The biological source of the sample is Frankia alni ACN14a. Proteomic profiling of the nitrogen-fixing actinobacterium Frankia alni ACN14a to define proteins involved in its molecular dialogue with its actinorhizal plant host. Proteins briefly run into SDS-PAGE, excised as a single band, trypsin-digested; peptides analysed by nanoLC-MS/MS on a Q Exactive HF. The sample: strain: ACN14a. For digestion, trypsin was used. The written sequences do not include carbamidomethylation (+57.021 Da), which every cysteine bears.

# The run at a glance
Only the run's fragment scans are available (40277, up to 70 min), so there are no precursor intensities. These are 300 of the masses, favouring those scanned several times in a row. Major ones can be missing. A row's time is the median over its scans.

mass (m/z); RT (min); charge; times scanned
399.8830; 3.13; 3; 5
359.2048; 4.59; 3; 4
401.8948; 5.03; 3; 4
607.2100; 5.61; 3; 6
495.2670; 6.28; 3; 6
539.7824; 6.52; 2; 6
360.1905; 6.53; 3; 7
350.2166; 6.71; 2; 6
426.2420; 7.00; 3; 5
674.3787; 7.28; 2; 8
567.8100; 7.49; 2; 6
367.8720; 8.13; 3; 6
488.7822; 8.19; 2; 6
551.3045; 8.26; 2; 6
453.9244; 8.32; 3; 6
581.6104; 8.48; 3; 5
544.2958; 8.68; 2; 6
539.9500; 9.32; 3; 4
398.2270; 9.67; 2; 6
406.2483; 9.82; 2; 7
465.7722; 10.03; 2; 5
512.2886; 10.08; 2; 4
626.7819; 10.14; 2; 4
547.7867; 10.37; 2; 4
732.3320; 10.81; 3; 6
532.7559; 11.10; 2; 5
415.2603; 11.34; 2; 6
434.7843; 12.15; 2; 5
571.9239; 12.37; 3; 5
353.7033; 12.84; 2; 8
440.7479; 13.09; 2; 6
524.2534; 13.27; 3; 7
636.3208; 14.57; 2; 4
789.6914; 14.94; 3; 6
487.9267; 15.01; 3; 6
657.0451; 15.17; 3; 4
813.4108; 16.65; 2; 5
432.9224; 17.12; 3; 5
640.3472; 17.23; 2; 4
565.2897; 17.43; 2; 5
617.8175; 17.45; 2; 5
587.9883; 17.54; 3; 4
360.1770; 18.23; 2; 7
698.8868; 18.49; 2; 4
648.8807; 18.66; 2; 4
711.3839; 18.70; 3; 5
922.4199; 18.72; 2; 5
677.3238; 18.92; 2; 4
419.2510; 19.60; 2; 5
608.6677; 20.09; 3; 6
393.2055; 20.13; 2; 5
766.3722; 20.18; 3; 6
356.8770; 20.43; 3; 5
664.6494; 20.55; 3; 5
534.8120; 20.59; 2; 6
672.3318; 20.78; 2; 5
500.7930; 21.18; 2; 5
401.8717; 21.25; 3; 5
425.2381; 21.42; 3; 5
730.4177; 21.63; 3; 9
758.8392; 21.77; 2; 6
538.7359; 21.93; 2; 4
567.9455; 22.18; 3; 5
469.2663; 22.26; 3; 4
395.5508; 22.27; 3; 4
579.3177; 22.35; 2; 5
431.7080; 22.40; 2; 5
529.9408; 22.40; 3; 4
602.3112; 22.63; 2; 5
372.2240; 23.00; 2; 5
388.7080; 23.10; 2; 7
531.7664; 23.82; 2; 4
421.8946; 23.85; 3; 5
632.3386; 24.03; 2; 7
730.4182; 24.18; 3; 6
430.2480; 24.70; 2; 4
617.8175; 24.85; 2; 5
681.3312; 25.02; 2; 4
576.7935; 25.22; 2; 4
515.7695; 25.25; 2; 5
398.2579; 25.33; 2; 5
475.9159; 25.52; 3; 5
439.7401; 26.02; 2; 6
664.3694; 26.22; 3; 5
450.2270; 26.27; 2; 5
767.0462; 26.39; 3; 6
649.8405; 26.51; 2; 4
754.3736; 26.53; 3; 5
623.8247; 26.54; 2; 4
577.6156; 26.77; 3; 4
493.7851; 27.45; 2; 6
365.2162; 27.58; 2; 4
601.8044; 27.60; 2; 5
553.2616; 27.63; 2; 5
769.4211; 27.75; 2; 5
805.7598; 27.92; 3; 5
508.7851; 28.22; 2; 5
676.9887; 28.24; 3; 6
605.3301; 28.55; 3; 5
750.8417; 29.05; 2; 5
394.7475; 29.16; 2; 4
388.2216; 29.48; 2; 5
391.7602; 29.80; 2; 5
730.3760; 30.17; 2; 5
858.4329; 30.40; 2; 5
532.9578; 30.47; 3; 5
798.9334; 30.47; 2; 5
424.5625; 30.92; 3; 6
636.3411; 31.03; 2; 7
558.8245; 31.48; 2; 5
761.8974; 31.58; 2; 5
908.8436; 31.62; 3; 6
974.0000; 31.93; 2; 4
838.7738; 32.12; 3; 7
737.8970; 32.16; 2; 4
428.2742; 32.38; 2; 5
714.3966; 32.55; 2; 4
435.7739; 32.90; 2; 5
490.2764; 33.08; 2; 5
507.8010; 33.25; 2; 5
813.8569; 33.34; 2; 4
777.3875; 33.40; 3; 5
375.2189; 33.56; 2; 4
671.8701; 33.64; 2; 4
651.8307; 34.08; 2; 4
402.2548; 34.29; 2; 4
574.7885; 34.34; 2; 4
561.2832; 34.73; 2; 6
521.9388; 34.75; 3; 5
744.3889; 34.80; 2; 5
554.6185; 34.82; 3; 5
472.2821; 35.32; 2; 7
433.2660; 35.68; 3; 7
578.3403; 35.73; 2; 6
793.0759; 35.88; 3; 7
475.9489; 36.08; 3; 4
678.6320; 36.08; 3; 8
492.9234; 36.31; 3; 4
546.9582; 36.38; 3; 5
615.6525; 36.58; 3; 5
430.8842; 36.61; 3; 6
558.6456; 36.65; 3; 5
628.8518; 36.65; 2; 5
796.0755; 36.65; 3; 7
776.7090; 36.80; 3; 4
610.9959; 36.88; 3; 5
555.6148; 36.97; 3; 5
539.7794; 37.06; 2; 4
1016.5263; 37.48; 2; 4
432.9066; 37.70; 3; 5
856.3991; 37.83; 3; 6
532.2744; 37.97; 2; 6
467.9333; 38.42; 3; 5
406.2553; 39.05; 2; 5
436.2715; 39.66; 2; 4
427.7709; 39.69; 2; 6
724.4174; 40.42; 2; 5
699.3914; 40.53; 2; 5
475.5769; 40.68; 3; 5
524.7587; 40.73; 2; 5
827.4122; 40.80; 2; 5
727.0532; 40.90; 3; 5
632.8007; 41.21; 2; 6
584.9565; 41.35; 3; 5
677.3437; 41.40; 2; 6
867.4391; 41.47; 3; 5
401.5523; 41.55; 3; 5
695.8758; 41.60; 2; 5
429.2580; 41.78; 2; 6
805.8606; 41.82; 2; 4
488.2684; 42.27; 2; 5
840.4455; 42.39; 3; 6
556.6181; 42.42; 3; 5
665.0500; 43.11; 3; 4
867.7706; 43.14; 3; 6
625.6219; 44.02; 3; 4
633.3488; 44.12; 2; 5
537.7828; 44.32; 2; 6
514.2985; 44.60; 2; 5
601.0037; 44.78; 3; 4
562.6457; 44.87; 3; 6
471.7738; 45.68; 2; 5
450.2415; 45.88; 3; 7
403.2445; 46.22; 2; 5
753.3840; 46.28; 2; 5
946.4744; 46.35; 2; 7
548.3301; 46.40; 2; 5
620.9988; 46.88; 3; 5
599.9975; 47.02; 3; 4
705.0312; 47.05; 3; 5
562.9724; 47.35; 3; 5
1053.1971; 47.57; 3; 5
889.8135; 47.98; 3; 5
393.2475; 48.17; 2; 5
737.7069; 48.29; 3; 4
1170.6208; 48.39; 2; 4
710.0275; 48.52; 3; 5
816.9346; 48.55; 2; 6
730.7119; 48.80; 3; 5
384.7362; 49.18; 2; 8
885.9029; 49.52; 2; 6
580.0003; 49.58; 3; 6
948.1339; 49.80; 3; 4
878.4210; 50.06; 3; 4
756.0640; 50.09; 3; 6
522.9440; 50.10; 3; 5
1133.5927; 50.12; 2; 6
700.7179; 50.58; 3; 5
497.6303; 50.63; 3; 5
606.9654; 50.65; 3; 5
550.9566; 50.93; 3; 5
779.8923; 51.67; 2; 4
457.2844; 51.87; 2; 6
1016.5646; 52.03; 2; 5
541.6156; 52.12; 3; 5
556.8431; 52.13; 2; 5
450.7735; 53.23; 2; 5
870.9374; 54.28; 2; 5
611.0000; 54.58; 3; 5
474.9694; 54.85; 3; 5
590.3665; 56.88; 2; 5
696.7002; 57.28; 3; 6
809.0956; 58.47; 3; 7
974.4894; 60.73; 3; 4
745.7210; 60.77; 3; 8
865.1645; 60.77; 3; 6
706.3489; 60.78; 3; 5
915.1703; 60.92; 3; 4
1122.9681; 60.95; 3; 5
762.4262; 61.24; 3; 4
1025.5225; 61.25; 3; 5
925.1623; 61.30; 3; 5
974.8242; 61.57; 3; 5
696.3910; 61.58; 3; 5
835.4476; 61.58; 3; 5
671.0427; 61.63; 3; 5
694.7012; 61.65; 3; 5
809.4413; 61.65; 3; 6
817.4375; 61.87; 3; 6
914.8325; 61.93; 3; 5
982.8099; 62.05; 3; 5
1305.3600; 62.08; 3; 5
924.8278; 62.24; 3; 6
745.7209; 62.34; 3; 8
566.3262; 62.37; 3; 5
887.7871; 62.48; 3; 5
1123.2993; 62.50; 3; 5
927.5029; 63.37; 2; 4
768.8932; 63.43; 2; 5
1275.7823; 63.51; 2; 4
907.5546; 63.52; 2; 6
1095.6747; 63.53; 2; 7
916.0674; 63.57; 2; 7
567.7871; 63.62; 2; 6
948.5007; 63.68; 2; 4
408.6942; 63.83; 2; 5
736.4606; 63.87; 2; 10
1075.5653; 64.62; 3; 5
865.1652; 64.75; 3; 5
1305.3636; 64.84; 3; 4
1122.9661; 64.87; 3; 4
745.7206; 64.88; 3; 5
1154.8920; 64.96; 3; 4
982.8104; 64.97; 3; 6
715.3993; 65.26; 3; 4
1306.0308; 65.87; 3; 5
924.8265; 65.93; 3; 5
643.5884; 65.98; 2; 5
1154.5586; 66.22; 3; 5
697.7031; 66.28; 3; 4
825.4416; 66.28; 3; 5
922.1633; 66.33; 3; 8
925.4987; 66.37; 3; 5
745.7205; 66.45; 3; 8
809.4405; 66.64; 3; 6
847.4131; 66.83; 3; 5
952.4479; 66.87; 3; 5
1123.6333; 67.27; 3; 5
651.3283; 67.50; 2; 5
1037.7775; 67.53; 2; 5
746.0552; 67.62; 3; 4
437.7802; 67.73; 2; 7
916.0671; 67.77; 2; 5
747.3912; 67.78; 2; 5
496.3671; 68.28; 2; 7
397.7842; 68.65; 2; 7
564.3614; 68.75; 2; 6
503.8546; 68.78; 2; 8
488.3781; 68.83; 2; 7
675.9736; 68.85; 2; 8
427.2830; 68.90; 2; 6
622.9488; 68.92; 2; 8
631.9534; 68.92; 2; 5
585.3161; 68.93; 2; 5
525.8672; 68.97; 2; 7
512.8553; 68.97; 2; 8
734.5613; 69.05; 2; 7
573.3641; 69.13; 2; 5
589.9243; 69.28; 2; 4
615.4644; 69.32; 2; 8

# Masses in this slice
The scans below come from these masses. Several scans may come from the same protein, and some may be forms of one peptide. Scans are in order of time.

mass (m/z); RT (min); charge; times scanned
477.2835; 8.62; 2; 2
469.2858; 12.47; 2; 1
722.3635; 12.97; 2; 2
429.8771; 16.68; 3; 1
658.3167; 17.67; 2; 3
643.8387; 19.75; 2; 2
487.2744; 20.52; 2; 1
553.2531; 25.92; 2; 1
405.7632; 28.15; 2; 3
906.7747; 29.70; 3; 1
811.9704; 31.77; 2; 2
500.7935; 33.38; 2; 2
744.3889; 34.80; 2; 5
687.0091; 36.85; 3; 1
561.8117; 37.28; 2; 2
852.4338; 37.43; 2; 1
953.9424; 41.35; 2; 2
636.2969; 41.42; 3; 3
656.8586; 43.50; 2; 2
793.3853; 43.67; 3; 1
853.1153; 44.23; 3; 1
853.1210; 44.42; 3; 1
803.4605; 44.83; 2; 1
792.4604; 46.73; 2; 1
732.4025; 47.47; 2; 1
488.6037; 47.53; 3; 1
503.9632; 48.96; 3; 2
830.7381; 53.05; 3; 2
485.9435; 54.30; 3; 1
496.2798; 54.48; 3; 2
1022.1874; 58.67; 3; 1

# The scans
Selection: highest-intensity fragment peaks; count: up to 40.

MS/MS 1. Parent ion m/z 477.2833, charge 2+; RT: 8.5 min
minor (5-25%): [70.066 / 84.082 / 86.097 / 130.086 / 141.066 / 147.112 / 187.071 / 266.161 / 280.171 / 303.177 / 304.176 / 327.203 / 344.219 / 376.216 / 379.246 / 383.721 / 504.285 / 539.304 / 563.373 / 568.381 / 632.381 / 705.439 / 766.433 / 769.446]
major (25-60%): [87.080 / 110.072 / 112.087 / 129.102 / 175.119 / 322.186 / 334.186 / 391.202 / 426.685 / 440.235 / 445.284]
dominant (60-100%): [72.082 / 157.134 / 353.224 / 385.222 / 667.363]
Peak labels:
  147.112 y1 +K
  391.202 y3 +PM(+15.99)
  504.285 y4 +L
  632.381 y5 +K
  769.446 y6 +H
  385.222 y6++
  322.186 b3 +AIH
  563.373 b5 +KL
  129.102 y1-H2O
  130.086 y1-NH3
  327.203 y3-CH4SO
  568.381 y5-CH4SO
  705.439 y6-CH4SO
  353.224 y6-CH4SO++
  304.176 b3-H2O
  157.134 a2
  445.284 prec-CH4SO++
  379.246 int IHK
  70.066 P immonium
  84.082 K-NH3 immonium
  86.097 L/I immonium
  110.072 H immonium
Match: AIHKLPM(+15.99)K (confidence 0.99)

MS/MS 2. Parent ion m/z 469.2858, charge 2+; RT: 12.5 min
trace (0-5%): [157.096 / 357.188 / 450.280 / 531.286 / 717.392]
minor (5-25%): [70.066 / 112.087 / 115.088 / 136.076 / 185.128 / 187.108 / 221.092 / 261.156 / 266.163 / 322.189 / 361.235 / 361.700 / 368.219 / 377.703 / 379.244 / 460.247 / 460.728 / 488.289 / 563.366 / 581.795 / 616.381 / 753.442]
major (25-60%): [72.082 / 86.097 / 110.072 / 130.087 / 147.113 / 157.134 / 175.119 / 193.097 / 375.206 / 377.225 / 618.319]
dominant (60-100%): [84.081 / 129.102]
Against scan 1, the neutral mass is about 16.00 Da lighter. Recurring here: scan 1's b3, b5 and y1. Moved by the same mass, divided by the ion's charge: scan 1's y3 to 375.206, y4 to 488.289, y5 to 616.381, y6 to 753.442, y6++ to 377.225.
Peak labels:
  147.113 y1 +K
  375.206 y3 +PM
  488.289 y4 +L
  616.381 y5 +K
  753.442 y6 +H
  377.225 y6++
  185.128 b2 +AI
  322.189 b3 +H
  450.280 b4 +K
  563.366 b5 +L
  129.102 y1-H2O
  130.087 y1-NH3
  157.134 a2
  266.163 int HK
  379.244 int IHK
  70.066 P immonium
  84.081 K-NH3 immonium
  86.097 L/I immonium
  110.072 H immonium
Match: AIHKLPMK (confidence 0.99)

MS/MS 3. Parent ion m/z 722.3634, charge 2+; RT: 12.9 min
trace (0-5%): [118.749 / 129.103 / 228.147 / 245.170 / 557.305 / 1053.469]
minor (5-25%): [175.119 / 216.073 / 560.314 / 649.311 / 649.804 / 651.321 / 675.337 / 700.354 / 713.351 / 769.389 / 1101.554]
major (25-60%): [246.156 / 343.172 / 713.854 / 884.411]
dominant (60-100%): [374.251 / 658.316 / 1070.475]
Peak labels:
  374.251 y3 +ARK
  560.314 y5 +AD
  675.337 y6 +D
  1101.554 y10
  228.147 b2 +RA
  343.172 b3 +D
  557.305 b5 +LT
  769.389 b7 +PD
  884.411 b8 +D
  1070.475 b10 +AD
  649.311 b12++ +AR
  129.103 y1-H2O
  658.316 y6-NH3
  713.351 prec-H2O++
  713.854 prec-NH3++
Match: RADLTPDDADARK (confidence 0.99)

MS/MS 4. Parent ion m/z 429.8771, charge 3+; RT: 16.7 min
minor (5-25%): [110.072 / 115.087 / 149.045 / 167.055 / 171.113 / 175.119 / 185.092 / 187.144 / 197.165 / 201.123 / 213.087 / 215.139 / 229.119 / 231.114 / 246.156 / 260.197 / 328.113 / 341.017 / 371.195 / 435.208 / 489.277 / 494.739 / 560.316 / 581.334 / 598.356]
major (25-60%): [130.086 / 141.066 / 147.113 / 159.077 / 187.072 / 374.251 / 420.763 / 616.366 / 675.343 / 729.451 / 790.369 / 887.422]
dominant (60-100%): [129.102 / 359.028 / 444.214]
Compared with scan 3, the neutral mass is about 156.10 Da lighter. Recurring here: scan 3's y3, y5 and y6. Shifted by that mass: that scan's b3 to 187.072 (b2 here).
Peak labels:
  147.113 y1 +K
  374.251 y3 +AR
  489.277 y4 +D
  560.316 y5 +A
  675.343 y6 +D
  790.369 y7 +D
  887.422 y8 +P
  444.214 y8++
  494.739 y9++ +T
  187.072 b2 +AD
  129.102 y1-H2O
  130.086 y1-NH3
  435.208 y8-H2O++
  159.077 a2
  185.092 int PD-CO
  187.144 int LT-CO
  201.123 int DL-CO
  213.087 int PD
  215.139 int LT
  229.119 int DL
  328.113 int PDD
Match: ADLTPDDADARK (confidence 0.99)

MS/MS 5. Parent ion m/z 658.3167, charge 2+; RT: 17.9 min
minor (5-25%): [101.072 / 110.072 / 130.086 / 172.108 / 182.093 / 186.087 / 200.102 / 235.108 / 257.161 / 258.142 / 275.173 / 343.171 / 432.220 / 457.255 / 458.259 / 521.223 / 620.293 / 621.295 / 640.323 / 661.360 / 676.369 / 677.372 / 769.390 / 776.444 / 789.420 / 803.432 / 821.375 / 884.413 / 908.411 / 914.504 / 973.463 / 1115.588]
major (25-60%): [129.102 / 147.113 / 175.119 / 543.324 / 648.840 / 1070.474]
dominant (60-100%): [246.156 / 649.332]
Against scan 3, this peptide measures about 128.09 Da lighter. Shared peaks include scan 3's b3, b7, b8 and b10. Moved by the same mass: scan 3's y3 to 246.156 (y2 here), y5 to 432.220 (y4 here), y10 to 973.463 (y9 here).
Peak labels:
  175.119 y1 +R
  246.156 y2 +A
  432.220 y4 +AD
  973.463 y9
  343.171 b3 +RAD
  769.390 b7
  884.413 b8 +D
  1070.474 b10 +AD
Match: RADLTPDDADAR (confidence 0.90)

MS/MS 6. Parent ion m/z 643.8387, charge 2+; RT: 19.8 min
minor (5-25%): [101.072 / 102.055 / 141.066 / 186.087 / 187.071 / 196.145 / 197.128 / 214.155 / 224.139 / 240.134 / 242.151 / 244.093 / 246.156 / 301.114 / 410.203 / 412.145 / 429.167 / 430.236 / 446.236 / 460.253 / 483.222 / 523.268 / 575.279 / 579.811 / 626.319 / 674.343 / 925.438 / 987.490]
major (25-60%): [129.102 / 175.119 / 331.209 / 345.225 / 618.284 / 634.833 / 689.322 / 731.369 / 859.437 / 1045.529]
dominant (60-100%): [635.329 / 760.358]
Peak labels:
  175.119 y1 +R
  246.156 y2 +A
  345.225 y3 +V
  460.253 y4 +D
  575.279 y5 +D
  674.343 y6 +V
  731.369 y7 +G
  430.236 y8++ +K
  1045.529 y10 +GE
  523.268 y10++
  579.811 y11++ +L
  242.151 b2 +QL
  224.139 b2-H2O
  410.203 b4-H2O
  101.072 a1
  214.155 a2
  634.833 prec-H2O++
  635.329 prec-NH3++
  187.071 int GE
  102.055 E immonium
Match: QLGEKGVDDVAR (confidence 0.99)
Further peaks fit a co-eluting peptide: GGADQVAAGDDGVR (2+), giving b3 186.087, b4 301.114, y3 331.209, y4 446.236, y6 618.284, y7 689.322, y8 760.358, y10 987.490

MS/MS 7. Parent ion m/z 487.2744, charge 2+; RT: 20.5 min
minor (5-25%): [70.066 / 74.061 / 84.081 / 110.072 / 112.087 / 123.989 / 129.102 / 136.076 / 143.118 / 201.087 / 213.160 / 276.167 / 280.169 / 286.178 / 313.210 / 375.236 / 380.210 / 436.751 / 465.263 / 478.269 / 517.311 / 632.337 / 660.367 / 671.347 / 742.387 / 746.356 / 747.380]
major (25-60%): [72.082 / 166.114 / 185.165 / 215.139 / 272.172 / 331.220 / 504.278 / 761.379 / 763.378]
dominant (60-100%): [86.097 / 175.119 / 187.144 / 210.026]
Peak labels:
  175.119 y1 +R
  331.220 y2 +R
  280.169 y4++ +LD
  380.210 y6++ +AE
  436.751 y7++ +L
  215.139 b2 +TL
  286.178 b3 +A
  313.210 y2-H2O
  671.347 y5-NH3
  742.387 y6-NH3
  74.061 a1
  187.144 a2
  478.269 prec-H2O++
  201.087 int AE
  86.097 L/I immonium
  112.087 R-NH3 immonium
Match: TLAELDRR (confidence 0.99)

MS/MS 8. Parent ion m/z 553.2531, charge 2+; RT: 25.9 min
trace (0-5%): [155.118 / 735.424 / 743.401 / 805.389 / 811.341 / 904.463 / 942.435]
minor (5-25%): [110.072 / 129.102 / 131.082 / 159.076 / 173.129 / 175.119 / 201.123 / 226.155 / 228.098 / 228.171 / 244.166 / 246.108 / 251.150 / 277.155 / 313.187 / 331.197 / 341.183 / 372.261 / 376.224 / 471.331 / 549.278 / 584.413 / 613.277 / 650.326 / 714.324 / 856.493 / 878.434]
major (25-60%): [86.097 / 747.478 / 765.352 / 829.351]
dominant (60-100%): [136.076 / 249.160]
Peak labels:
  175.119 y1 +R
  613.277 y5
  714.324 y6 +T
  829.351 y7 +D
  942.435 y8 +L
  277.155 b2 +YL
  549.278 y5-CH4SO
  650.326 y6-CH4SO
  765.352 y7-CH4SO
  811.341 y7-H2O
  878.434 y8-CH4SO
  249.160 a2
  86.097 L/I immonium
  136.076 Y immonium
Match: YLDTGAM(+15.99)YR (confidence 0.99)
Further peaks fit a co-eluting peptide: TGSIYIVKPK (2+), giving b2 159.076, y2 244.166, b3 246.108, y3 372.261, y4 471.331, y5 584.413, y6 747.478

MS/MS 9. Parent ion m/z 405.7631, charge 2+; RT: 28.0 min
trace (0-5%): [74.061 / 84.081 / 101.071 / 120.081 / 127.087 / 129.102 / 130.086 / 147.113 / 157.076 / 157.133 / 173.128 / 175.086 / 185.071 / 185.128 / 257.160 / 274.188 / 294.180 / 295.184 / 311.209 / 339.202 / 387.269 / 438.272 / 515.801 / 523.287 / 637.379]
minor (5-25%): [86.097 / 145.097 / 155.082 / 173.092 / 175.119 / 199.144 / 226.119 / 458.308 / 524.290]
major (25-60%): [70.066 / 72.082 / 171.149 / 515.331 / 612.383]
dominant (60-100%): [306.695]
Peak labels:
  175.119 y1 +R
  274.188 y2 +V
  387.269 y3 +I
  458.308 y4 +A
  515.331 y5 +G
  612.383 y6 +P
  306.695 y6++
  199.144 b2 +VV
  257.160 y2-NH3
  171.149 a2
  127.087 int PG-CO
  155.082 int PG
  157.133 int AI-CO
  185.128 int AI
  226.119 int PGA
  339.202 int PGAI
  438.272 int PGAIV
  70.066 P immonium
  72.082 V immonium
  86.097 L/I immonium
Match: VVPGAIVR (confidence 0.99)

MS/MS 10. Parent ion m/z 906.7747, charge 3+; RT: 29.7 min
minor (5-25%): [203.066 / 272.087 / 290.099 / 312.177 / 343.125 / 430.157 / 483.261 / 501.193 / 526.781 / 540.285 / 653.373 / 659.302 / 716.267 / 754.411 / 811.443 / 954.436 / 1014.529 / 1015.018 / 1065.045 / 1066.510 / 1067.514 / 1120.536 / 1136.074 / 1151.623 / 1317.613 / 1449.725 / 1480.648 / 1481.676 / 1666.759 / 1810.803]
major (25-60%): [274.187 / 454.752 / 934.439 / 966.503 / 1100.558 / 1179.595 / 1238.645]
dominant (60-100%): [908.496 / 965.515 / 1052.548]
Peak labels:
  312.177 y2 +HR
  540.285 y4 +EV
  653.373 y5 +I
  754.411 y6 +T
  811.443 y7 +G
  908.496 y8 +P
  454.752 y8++
  965.515 y9 +G
  483.261 y9++
  1052.548 y10 +S
  526.781 y10++
  1151.623 y11 +V
  1238.645 y12 +S
  1014.529 y19++
  1065.045 y20++ +T
  1100.558 y21++ +A
  1136.074 y22++ +A
  1179.595 y23++ +S
  203.066 b2 +SD
  290.099 b3 +S
  934.439 b10
  1317.613 b14
  659.302 b14++
  1480.648 b15 +Y
  1666.759 b17 +SV
  1810.803 b19 +SG
  954.436 b20++ +P
  272.087 b3-H2O
  343.125 b4-H2O
  430.157 b5-H2O
  501.193 b6-H2O
Match: SDSASAATSRPTNAYSVSGPGTIEVHR (confidence 0.99)

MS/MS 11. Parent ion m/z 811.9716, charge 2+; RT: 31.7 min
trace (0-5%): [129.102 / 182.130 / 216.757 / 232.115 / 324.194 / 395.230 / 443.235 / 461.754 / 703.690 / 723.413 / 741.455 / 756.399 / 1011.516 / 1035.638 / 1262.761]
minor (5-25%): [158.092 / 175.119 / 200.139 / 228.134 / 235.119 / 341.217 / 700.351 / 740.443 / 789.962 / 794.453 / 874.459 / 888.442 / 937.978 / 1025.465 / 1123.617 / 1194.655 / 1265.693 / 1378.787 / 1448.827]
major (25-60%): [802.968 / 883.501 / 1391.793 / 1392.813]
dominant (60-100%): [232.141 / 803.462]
Peak labels:
  175.119 y1 +R
  232.141 y2 +G
  883.501 y9
  228.134 b2 +QV
  341.217 b3 +I
  740.443 b7
  1262.761 b13
  1391.793 b14 +E
  1448.827 b15 +G
  158.092 y1-NH3
  1123.617 y11-NH3
  1194.655 y12-NH3
  1265.693 y13-NH3
  1378.787 y14-NH3
  324.194 b3-NH3
  395.230 b4-NH3
  723.413 b7-NH3
  200.139 a2
  802.968 prec-H2O++
  803.462 prec-NH3++
Match: QVIAATRPGGIVVEGR (confidence 0.90)

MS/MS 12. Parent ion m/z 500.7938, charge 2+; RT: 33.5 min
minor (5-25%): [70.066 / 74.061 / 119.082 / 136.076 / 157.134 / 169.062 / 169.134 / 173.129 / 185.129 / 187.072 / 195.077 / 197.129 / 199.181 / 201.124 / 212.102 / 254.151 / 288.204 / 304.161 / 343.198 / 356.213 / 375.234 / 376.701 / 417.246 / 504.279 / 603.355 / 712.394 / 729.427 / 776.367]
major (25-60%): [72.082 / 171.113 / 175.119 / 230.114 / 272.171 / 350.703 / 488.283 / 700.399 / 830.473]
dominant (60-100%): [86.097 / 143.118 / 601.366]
Peak labels:
  175.119 y1 +R
  304.161 y2 +E
  417.246 y3 +L
  488.283 y4 +A
  601.366 y5 +L
  729.427 y6 +Q
  830.473 y7 +T
  171.113 b2 +AV
  712.394 y6-NH3
  356.213 y6-H2O++
  254.151 b3-H2O
  143.118 a2
  157.134 int LA-CO
  173.129 int VT-CO
  185.129 int LA
  201.124 int VT
  212.102 int TQ-H2O
  230.114 int TQ
  343.198 int TQL
  72.082 V immonium
  74.061 T immonium
  86.097 L/I immonium
Match: AVTQLALER (confidence 0.99)

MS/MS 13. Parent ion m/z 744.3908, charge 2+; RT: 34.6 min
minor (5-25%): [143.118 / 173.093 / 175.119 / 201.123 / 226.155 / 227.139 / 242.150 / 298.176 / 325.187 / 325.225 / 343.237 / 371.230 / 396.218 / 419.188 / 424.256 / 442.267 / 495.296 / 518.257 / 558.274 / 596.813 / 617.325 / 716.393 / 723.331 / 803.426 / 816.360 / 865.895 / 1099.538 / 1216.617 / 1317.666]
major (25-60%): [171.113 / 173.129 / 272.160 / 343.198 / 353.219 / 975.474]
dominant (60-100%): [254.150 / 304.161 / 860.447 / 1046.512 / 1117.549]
Peak labels:
  175.119 y1 +R
  304.161 y2 +E
  419.188 y3 +D
  518.257 y4 +V
  617.325 y5 +V
  716.393 y6 +V
  803.426 y7 +S
  860.447 y8 +G
  975.474 y9 +D
  1046.512 y10 +A
  1117.549 y11 +A
  1216.617 y12 +V
  1317.666 y13 +T
  171.113 b2 +VA
  272.160 b3 +T
  371.230 b4 +V
  442.267 b5 +A
  1099.538 y11-H2O
  254.150 b3-H2O
  353.219 b4-H2O
  424.256 b5-H2O
  495.296 b6-H2O
  143.118 a2
  343.237 a4
  173.093 int AT
  173.129 int TV-CO
  201.123 int TV
  242.150 int VAA
  343.198 int ATVA
Match: VATVAADGSVVVDER (confidence 0.99)

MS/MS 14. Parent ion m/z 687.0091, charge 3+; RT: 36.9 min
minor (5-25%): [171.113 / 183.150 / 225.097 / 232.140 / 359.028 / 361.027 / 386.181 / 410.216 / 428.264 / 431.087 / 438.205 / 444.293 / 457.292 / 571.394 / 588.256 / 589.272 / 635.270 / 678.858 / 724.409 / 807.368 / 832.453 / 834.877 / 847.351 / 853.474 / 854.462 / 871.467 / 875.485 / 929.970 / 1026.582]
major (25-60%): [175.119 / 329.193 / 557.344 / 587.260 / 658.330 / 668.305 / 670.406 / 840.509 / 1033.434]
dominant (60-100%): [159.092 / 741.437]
Peak labels:
  175.119 y1 +R
  232.140 y2 +G
  329.193 y3 +P
  457.292 y4 +K
  670.406 y6 +NV
  741.437 y7 +A
  840.509 y8 +V
  1026.582 y9 +W
  847.351 b9
  1033.434 b10 +W
  724.409 y7-NH3
  171.113 int VA
  159.092 W immonium
Match: M(+15.99)GSGKGSPEWWVANVKPGR (confidence 0.99)

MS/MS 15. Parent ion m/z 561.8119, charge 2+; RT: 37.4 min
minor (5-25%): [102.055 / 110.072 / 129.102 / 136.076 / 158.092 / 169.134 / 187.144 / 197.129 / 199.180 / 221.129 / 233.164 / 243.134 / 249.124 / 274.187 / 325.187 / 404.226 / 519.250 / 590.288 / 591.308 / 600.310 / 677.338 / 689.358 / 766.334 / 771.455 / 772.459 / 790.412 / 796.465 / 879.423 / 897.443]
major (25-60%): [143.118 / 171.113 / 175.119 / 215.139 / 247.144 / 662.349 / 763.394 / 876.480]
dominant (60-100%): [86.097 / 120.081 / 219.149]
Peak labels:
  175.119 y1 +R
  274.187 y2 +V
  591.308 y5 +STE
  662.349 y6 +A
  763.394 y7 +T
  876.480 y8 +L
  247.144 b2 +VF
  158.092 y1-NH3
  219.149 a2
  187.144 int LT-CO
  197.129 int LT-H2O
  215.139 int LT
  86.097 L/I immonium
  102.055 E immonium
  120.081 F immonium
Match: VFLTASTEVR (confidence 0.99)
Further peaks fit a co-eluting peptide: LPVQVVKETVADSAAR (3+), giving y4 404.226, y5 519.250, y6 590.288, y7 689.358

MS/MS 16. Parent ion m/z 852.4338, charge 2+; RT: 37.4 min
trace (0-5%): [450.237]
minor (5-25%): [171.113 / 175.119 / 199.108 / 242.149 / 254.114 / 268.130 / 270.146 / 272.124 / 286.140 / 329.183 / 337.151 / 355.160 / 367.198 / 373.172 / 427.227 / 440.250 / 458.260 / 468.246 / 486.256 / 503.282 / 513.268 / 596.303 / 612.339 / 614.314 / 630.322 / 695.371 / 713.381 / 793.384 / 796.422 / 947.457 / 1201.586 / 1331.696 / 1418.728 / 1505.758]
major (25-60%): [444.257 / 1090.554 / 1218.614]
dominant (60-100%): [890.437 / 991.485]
Peak labels:
  175.119 y1 +R
  444.257 y4 +PTA
  630.322 y6 +GE
  793.384 y7 +Y
  890.437 y8 +P
  991.485 y9 +T
  1090.554 y10 +V
  1218.614 y11 +Q
  1331.696 y12 +L
  1418.728 y13 +S
  1505.758 y14 +S
  199.108 b2 +TP
  286.140 b3 +S
  373.172 b4 +S
  486.256 b5 +L
  614.314 b6 +Q
  713.381 b7 +V
  427.227 y4-NH3
  1201.586 y11-NH3
  268.130 b3-H2O
  355.160 b4-H2O
  468.246 b5-H2O
  596.303 b6-H2O
  695.371 b7-H2O
  796.422 b8-H2O
  171.113 a2
  458.260 a5
  242.149 int LQ
  254.114 int PSS-H2O
  270.146 int PTA
  272.124 int PSS
  329.183 int SLQ
  513.268 int PSSLQ
  612.339 int PSSLQV
Match: TPSSLQVTPYGEPTAR (confidence 0.99)

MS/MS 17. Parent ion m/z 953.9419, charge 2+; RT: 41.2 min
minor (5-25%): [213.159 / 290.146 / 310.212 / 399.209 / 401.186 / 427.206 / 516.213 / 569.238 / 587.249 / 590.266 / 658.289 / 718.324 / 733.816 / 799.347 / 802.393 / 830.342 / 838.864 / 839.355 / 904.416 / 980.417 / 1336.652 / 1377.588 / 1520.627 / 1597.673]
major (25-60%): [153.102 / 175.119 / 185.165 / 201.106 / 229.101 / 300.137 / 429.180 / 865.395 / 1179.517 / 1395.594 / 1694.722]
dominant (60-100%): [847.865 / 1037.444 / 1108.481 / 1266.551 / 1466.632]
Peak labels:
  175.119 y1 +R
  290.146 y2 +D
  427.206 y3 +H
  590.266 y4 +Y
  718.324 y5 +Q
  865.395 y6 +F
  980.417 y7 +D
  1037.444 y8 +G
  1108.481 y9 +A
  1179.517 y10 +A
  1266.551 y11 +S
  1395.594 y12 +E
  1466.632 y13 +A
  733.816 y13++
  1597.673 y14 +M
  799.347 y14++
  1694.722 y15 +P
  847.865 y15++
  904.416 y16++ +L
  213.159 b2 +VL
  310.212 b3 +P
  1377.588 y12-H2O
  838.864 y15-H2O++
  839.355 y15-NH3++
  185.165 a2
  201.106 int PM-CO
  229.101 int PM
  300.137 int PMA
  429.180 int PMAE
  516.213 int PMAES
  587.249 int PMAESA
Match: VLPMAESAAGDFQYHDR (confidence 0.99)

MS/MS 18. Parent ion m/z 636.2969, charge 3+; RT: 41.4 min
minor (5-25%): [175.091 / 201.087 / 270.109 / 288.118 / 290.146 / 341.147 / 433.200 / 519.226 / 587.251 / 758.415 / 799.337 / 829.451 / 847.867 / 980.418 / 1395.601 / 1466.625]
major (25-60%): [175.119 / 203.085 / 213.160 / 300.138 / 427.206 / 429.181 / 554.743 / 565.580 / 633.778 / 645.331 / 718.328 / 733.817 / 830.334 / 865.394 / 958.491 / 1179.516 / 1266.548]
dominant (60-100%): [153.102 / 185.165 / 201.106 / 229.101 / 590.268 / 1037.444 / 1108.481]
Same neutral mass as scan 17, at another charge and at about the same time. The peaks in common include scan 17's y9, y10, y11, y12, y13, y13++, y14++ and y15++.
Peak labels:
  175.119 y1 +R
  290.146 y2 +D
  427.206 y3 +H
  590.268 y4 +Y
  718.328 y5 +Q
  865.394 y6 +F
  433.200 y6++
  980.418 y7 +D
  1037.444 y8 +G
  519.226 y8++
  1108.481 y9 +A
  554.743 y9++
  1179.516 y10 +A
  1266.548 y11 +S
  633.778 y11++
  1395.601 y12 +E
  1466.625 y13 +A
  733.817 y13++
  799.337 y14++ +M
  847.867 y15++ +P
  565.580 y15+++
  213.160 b2 +VL
  185.165 a2
  175.091 int MA-CO
  201.087 int AE
  201.106 int PM-CO
  203.085 int MA
  229.101 int PM
  270.109 int AES-H2O
  288.118 int AES
  300.138 int PMA
  429.181 int PMAE
  587.251 int PMAESA
Match: VLPMAESAAGDFQYHDR (confidence 0.99)

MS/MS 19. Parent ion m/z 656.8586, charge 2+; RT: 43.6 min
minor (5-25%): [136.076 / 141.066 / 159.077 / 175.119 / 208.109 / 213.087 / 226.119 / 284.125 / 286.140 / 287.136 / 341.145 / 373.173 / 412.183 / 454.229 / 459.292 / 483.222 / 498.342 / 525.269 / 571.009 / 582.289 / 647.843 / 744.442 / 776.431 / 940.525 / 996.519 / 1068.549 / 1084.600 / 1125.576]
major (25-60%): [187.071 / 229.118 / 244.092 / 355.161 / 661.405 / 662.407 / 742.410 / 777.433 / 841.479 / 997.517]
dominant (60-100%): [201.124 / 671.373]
Peak labels:
  459.292 y4
  671.373 y6 +PD
  742.410 y7 +A
  841.479 y8 +V
  1084.600 y11 +GSV
  229.118 b2 +DI
  286.140 b3 +G
  373.173 b4 +S
  355.161 b4-H2O
  454.229 b5-H2O
  201.124 a2
  213.087 int PD
  284.125 int APD
  412.183 int PDAQ
  525.269 int PDAQI
Match: DIGSVVAPDAQIK (confidence 0.99)
Further peaks fit a co-eluting peptide: GEGAGYDYPILR (2+), giving y1 175.119, b2 187.071, b3 244.092, y4 498.342, y5 661.405, y6 776.431, y8 996.519

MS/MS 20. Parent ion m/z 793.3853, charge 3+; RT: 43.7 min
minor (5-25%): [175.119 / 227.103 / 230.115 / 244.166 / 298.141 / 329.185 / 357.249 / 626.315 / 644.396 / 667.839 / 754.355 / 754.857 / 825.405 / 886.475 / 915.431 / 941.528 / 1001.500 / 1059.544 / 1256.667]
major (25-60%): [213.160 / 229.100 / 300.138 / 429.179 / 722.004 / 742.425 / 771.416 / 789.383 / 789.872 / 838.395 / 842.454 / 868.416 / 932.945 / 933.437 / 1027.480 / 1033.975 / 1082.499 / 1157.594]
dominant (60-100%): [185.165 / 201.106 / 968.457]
Peak labels:
  357.249 y3 +PLK
  644.396 y5 +RM
  1059.544 y8 +YHD
  667.839 y10++ +FQ
  789.383 y13++ +AGD
  868.416 y15++ +SA
  932.945 y16++ +E
  968.457 y17++ +A
  1033.975 y18++ +M
  1082.499 y19++ +P
  722.004 y19+++
  213.160 b2 +VL
  185.165 a2
  230.115 int SAA
  300.138 int PMA
  429.179 int PMAE
Match: VLPMAESAAGDFQYHDRMPLK isolated at M+2 (confidence 0.99)

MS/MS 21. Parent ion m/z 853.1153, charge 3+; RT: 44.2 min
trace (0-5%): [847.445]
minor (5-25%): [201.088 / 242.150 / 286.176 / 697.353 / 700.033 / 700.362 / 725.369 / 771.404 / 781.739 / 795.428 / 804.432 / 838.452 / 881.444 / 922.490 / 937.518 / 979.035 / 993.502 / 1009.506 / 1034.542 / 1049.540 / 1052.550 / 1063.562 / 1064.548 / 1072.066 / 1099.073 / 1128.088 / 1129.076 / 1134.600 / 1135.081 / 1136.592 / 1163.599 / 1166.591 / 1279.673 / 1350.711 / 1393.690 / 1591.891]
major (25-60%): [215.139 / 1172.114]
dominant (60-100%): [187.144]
Peak labels:
  725.369 y7
  838.452 y8 +L
  937.518 y9 +V
  1052.550 y10 +D
  1166.591 y11 +N
  1279.673 y12 +L
  1350.711 y13 +A
  1591.891 y15 +KL
  922.490 y17++ +HD
  979.035 y18++ +I
  1072.066 y20++ +GE
  1136.592 y21++ +E
  1172.114 y22++ +A
  781.739 y22+++
  215.139 b2 +TL
  286.176 b3 +A
  1128.088 b20++
  1034.542 y10-H2O
  1063.562 y20-NH3++
  1163.599 y22-NH3++
  187.144 a2
  847.445 prec-NH3+++
  201.088 int AE
Match: TLAEGEIHDKLALNDVLREHGVAG (confidence 0.99)

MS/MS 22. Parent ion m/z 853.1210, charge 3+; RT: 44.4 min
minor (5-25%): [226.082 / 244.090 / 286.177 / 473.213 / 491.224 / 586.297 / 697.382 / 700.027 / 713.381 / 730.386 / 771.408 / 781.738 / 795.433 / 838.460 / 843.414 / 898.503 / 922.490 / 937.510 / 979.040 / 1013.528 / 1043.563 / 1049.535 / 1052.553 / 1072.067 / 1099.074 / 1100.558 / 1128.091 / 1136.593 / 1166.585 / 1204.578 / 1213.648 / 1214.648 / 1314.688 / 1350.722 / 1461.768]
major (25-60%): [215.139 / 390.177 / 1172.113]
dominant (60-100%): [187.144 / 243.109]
The same precursor as scan 21 and at about the same time. Shared peaks include that scan's y11, y13, y17++, y18++, y20++, y21++, y22++ and y22+++.
Peak labels:
  838.460 y8
  937.510 y9 +V
  1052.553 y10 +D
  1166.585 y11 +N
  1350.722 y13 +AL
  922.490 y17++
  979.040 y18++ +I
  1043.563 y19++ +E
  1072.067 y20++ +G
  1136.593 y21++ +E
  1172.113 y22++ +A
  781.738 y22+++
  215.139 b2 +TL
  286.177 b3 +A
  1128.091 b20++
  187.144 a2
Match: TLAEGEIHDKLALNDVLREHGVAG (confidence 0.99)

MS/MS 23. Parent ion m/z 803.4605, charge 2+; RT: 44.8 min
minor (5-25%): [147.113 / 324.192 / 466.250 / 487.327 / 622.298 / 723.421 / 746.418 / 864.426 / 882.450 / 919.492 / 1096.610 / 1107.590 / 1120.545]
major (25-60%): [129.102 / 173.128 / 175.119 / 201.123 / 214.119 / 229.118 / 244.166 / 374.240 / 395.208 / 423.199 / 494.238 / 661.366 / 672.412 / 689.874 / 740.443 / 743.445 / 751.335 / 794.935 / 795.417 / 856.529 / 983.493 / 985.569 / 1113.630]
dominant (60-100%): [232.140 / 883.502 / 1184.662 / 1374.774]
Compared with scan 11, the neutral mass is about 17.02 Da lighter. Recurring here: scan 11's y1, y2 and y9. Shifted by that mass: scan 11's b3 to 324.192, b7 to 723.421, b14 to 1374.774.
Peak labels:
  175.119 y1 +R
  232.140 y2 +G
  672.412 y6
  883.502 y9 +PGG
  324.192 b3 +(-17.03)-QVI
  723.421 b7
  1374.774 b14
  794.935 prec-NH3++
Match: (-17.03)-QVIAATRPGGIVVEGR (confidence 0.90)
Further peaks fit a co-eluting peptide: DLGHAQEIAGQLGGLK (2+), giving y1 147.113, b2 229.118, y4 374.240, b4 423.199, y5 487.327, b5 494.238, b6 622.298, y8 743.445, b7 751.335, y9 856.529, b8 864.426, y10 985.569, y11 1113.630, b11 1120.545, y12 1184.662

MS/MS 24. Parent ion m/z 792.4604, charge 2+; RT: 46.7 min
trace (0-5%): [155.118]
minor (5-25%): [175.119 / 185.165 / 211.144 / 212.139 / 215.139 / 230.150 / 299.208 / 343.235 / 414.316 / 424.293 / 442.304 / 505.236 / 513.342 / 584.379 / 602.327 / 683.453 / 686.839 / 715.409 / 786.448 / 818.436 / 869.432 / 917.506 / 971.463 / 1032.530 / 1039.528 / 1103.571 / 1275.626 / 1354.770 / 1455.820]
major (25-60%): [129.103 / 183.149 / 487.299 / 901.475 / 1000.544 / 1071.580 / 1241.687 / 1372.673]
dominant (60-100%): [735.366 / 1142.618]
Peak labels:
  175.119 y1 +R
  487.299 y5
  602.327 y6 +D
  715.409 y7 +I
  786.448 y8 +A
  901.475 y9 +D
  1000.544 y10 +V
  1071.580 y11 +A
  1142.618 y12 +A
  1241.687 y13 +V
  1354.770 y14 +I
  1455.820 y15 +T
  230.150 b2 +KT
  343.235 b3 +I
  442.304 b4 +V
  513.342 b5 +A
  584.379 b6 +A
  212.139 b2-H2O
  424.293 b4-H2O
  215.139 int TI
Match: KTIVAAVDAIDAGIAR (confidence 0.99)

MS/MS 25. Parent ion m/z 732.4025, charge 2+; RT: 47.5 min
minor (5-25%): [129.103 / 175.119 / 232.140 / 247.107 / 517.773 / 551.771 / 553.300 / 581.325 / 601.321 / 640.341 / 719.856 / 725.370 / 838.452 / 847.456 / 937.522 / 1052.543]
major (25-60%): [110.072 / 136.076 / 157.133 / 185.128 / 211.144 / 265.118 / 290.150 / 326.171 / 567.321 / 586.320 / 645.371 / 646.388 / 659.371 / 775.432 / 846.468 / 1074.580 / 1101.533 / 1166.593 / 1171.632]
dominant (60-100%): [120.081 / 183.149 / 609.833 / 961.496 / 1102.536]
Against scan 21, this peptide measures about 1093.53 Da lighter. The peaks in common include that scan's y7, y8, y9, y10 and y11. Moved by the same mass, divided by the ion's charge: scan 21's b20++ to 581.325 (b10++ here).
Peak labels:
  725.370 y7
  838.452 y8 +L
  937.522 y9 +V
  1052.543 y10 +D
  1166.593 y11 +N
  640.341 y12++ +L
  185.128 b2 +LA
  581.325 b10++
  609.833 b11++ +G
  659.371 b12++ +V
  517.773 y10-H2O++
  601.321 b11-NH3++
  157.133 a2
  110.072 H immonium
Match: LALNDVLREHGVAG (confidence 0.99)

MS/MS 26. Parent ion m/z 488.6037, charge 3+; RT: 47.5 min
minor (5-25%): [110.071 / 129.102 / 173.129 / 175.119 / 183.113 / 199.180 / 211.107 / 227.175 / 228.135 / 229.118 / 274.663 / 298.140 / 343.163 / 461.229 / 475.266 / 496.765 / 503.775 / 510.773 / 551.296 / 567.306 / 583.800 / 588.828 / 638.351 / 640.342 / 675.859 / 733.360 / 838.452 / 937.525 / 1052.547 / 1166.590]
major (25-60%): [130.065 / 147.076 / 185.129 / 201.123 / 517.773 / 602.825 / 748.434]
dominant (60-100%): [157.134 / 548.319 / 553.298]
The same neutral mass as scan 25, in a different charge state and at about the same time. The peaks in common include scan 25's b2, y8, y9, y10, y11 and y12++.
Peak labels:
  147.076 y2 +AG
  838.452 y8
  937.525 y9 +V
  1052.547 y10 +D
  1166.590 y11 +N
  583.800 y11++
  640.342 y12++ +L
  675.859 y13++ +A
  185.129 b2 +LA
  228.135 y3-H2O
  517.773 y10-H2O++
  157.134 a2
  343.163 int LND
  110.071 H immonium
Match: LALNDVLREHGVAG (confidence 0.99)

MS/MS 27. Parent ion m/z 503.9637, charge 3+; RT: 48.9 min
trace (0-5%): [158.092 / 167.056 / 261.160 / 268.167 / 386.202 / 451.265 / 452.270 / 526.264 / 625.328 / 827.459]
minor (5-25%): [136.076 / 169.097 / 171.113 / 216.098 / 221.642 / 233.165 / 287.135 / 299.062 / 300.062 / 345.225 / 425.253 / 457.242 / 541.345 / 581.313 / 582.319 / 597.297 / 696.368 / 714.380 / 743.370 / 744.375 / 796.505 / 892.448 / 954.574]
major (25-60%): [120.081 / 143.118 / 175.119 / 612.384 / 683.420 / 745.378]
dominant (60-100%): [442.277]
Peak labels:
  175.119 y1 +R
  345.225 y3 +AV
  442.277 y4 +P
  221.642 y4++
  541.345 y5 +V
  612.384 y6 +A
  683.420 y7 +A
  796.505 y8 +I
  954.574 y10 +SA
  171.113 b2 +AV
  386.202 b4 +TN
  457.242 b5 +A
  714.380 b8 +VSA
  827.459 b9 +I
  158.092 y1-NH3
  425.253 y4-NH3
  625.328 b7-H2O
  696.368 b8-H2O
  143.118 a2
  169.097 int PA
  216.098 int TN
  268.167 int AVP
  287.135 int TNA
Match: AVTNAVSAIAAVPAVR (confidence 0.99)

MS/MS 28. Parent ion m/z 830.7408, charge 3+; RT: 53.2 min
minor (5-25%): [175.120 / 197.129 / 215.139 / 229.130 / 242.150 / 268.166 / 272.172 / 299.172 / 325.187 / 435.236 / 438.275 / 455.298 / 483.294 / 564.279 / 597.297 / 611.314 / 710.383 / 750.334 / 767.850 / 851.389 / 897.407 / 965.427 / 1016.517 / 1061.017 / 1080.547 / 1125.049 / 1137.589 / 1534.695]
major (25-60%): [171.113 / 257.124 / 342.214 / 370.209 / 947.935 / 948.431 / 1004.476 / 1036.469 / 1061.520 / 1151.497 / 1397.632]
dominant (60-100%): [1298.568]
Peak labels:
  175.120 y1 +R
  272.172 y2 +P
  435.236 y3 +Y
  564.279 y4 +E
  851.389 y7 +TGE
  965.427 y8 +N
  1036.469 y9 +A
  1151.497 y10 +D
  1298.568 y11 +F
  1397.632 y12 +V
  1534.695 y13 +H
  767.850 y13++
  897.407 y16++ +AST
  947.935 y17++ +T
  1004.476 y18++ +L
  1061.017 y19++ +I
  1125.049 y21++ +GA
  171.113 b2 +LG
  242.150 b3 +A
  299.172 b4 +G
  370.209 b5 +A
  483.294 b6 +I
  342.214 a5
  455.298 a6
  197.129 int LT-H2O
  215.139 int LT
  257.124 int GAGA
  948.431 y17++ M+1
  1061.520 y19++ M+1
Match: LGAGAILTASTHVFDANTGEEYPR (confidence 0.90)

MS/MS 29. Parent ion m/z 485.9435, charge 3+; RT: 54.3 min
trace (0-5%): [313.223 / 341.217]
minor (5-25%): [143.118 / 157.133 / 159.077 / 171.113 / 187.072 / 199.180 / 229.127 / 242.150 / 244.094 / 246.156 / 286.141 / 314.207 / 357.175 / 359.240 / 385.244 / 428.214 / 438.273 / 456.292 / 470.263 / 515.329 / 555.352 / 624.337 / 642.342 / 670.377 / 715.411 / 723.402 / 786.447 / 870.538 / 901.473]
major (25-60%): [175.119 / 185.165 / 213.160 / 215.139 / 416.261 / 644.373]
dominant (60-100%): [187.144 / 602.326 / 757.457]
Relative to scan 24, the neutral mass is about 128.10 Da lighter. Shared peaks include that scan's y1, y6, y7, y8 and y9. Shifted by that mass: scan 24's b3 to 215.139 (b2 here), b4 to 314.207 (b3 here), b5 to 385.244 (b4 here).
Peak labels:
  175.119 y1 +R
  246.156 y2 +A
  359.240 y3 +I
  416.261 y4 +G
  602.326 y6 +DA
  715.411 y7 +I
  786.447 y8 +A
  901.473 y9 +D
  215.139 b2 +TI
  314.207 b3 +V
  385.244 b4 +A
  555.352 b6 +AV
  670.377 b7 +D
  229.127 y2-NH3
  438.273 b5-H2O
  723.402 b8-H2O
  187.144 a2
  143.118 int VA-CO
  159.077 int DA-CO
  171.113 int VA
  187.072 int DA
  242.150 int VAA
  244.094 int DAG
  286.141 int AVD
  341.217 int VAAV
  357.175 int AAVD
Match: TIVAAVDAIDAGIAR (confidence 0.99)
Further peaks fit a co-eluting peptide: VLLENLLR (2+), giving b2 213.160, y4 515.329, y5 644.373, y6 757.457, y7 870.538

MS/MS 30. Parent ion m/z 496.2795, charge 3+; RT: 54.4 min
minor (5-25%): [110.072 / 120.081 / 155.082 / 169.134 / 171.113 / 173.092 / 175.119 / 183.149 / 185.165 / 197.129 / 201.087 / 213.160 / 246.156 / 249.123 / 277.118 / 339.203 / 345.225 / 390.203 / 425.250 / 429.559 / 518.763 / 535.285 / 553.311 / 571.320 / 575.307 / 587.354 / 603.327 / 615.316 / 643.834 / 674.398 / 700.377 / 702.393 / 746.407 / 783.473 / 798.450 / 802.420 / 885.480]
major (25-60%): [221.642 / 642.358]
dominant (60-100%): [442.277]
Peak labels:
  175.119 y1 +R
  246.156 y2 +A
  345.225 y3 +V
  442.277 y4 +P
  221.642 y4++
  571.320 y5 +E
  642.358 y6 +A
  798.450 y8 +GV
  885.480 y9 +S
  213.160 b2 +VL
  746.407 b7
  425.250 y4-NH3
  553.311 y5-H2O
  185.165 a2
  169.134 int PV-CO
  171.113 int VA
  173.092 int AE-CO
  197.129 int PV
  201.087 int AE
  249.123 int FE-CO
  277.118 int FE
  390.203 int LFE
  120.081 F immonium
Match: VLFELSGVAEPVAR (confidence 0.99)
Further peaks fit a co-eluting peptide: RFEGLVPVELLGR (3+), giving y5 587.354, b5 603.327, b6 702.393, y7 783.473

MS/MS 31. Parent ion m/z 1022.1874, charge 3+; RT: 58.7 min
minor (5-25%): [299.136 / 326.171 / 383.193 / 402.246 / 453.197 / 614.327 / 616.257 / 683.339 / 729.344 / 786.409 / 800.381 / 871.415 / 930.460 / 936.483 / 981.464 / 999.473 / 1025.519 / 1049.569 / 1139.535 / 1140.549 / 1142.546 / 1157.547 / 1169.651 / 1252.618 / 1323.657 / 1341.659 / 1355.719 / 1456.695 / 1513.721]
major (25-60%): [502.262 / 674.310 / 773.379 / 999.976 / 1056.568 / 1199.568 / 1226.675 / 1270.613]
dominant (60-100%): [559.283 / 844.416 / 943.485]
Peak labels:
  502.262 y6
  559.283 y7 +G
  674.310 y8 +D
  773.379 y9 +V
  844.416 y10 +A
  943.485 y11 +V
  1056.568 y12 +I
  1169.651 y13 +L
  1226.675 y14 +G
  1355.719 y15 +E
  800.381 b9
  871.415 b10 +A
  999.473 b12 +GA
  1157.547 b14 +SA
  1341.659 b16 +LA
  1456.695 b17 +D
  1513.721 b18 +G
  299.136 b4-H2O
  981.464 b12-H2O
  1139.535 b14-H2O
  1252.618 b15-H2O
  1323.657 b16-H2O
  326.171 int PVE
  383.193 int GPVE
Match: GTSAPLGSEAGASALADGPVEGLIVAVDGPGGSGK (confidence 0.99)

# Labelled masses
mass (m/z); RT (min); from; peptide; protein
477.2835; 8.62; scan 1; AIHKLPM(+15.99)K; rplP
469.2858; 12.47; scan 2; AIHKLPMK; rplP
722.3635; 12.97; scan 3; RADLTPDDADARK; dapD
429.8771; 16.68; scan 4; ADLTPDDADARK; dapD
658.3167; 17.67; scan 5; RADLTPDDADAR; dapD
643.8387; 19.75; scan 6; QLGEKGVDDVAR; cmk
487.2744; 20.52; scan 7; TLAELDRR; cmk
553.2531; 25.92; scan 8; YLDTGAM(+15.99)YR; cmk
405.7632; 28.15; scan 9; VVPGAIVR; dapD
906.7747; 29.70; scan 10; SDSASAATSRPTNAYSVSGPGTIEVHR; Secreted protein (Q0RQD6)
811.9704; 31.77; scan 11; QVIAATRPGGIVVEGR; cmk
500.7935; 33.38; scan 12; AVTQLALER; cmk
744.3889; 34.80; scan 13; VATVAADGSVVVDER; dapD
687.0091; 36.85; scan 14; M(+15.99)GSGKGSPEWWVANVKPGR; rplP
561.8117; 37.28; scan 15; VFLTASTEVR; cmk
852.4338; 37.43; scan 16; TPSSLQVTPYGEPTAR; Secreted protein (Q0RQD6)
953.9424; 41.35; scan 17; VLPMAESAAGDFQYHDR; dapD
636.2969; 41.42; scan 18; VLPMAESAAGDFQYHDR; dapD
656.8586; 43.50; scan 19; DIGSVVAPDAQIK; cmk
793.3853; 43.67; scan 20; VLPMAESAAGDFQYHDRMPLK isolated at M+2; dapD
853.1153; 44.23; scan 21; TLAEGEIHDKLALNDVLREHGVAG; dapD
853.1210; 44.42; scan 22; TLAEGEIHDKLALNDVLREHGVAG; dapD
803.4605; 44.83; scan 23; (-17.03)-QVIAATRPGGIVVEGR; cmk
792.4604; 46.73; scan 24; KTIVAAVDAIDAGIAR; dapD
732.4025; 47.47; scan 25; LALNDVLREHGVAG; dapD
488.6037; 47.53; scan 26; LALNDVLREHGVAG; dapD
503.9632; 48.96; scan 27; AVTNAVSAIAAVPAVR; cmk
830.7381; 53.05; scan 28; LGAGAILTASTHVFDANTGEEYPR; dapD
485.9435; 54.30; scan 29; TIVAAVDAIDAGIAR; dapD
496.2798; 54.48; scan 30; VLFELSGVAEPVAR; rplP
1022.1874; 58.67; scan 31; GTSAPLGSEAGASALADGPVEGLIVAVDGPGGSGK; cmk

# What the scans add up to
- Scans 1, 2, 14 and 30: 3 peptides of Large ribosomal subunit protein uL16 (rplP, Q0RRR4). These scans cover residues 83-115 and 121-128 of its 138 residues.
- Scans 3, 4, 5, 9, 13, 17, 18, 20, 21, 22, 24, 25, 26, 28 and 29: 12 peptides of 2,3,4,5-tetrahydropyridine-2-carboxylate N-succinyltransferase (dapD, Q0RCS7). These scans cover residues 23-65, 76-96, 104-111, 201-224 and 257-280 of its 280 residues.
- Scans 6, 7, 8, 11, 12, 15, 19, 23, 27 and 31: 9 peptides of Cytidylate kinase (cmk, Q0RNI6). These scans cover residues 3-37, 52-69, 114-129, 138-176 and 183-202 of its 249 residues.
- Scans 10 and 16: 2 peptides of Secreted protein (FRAAL1584, Q0RQD6). These scans cover residues 265-291 and 430-445 of its 495 residues.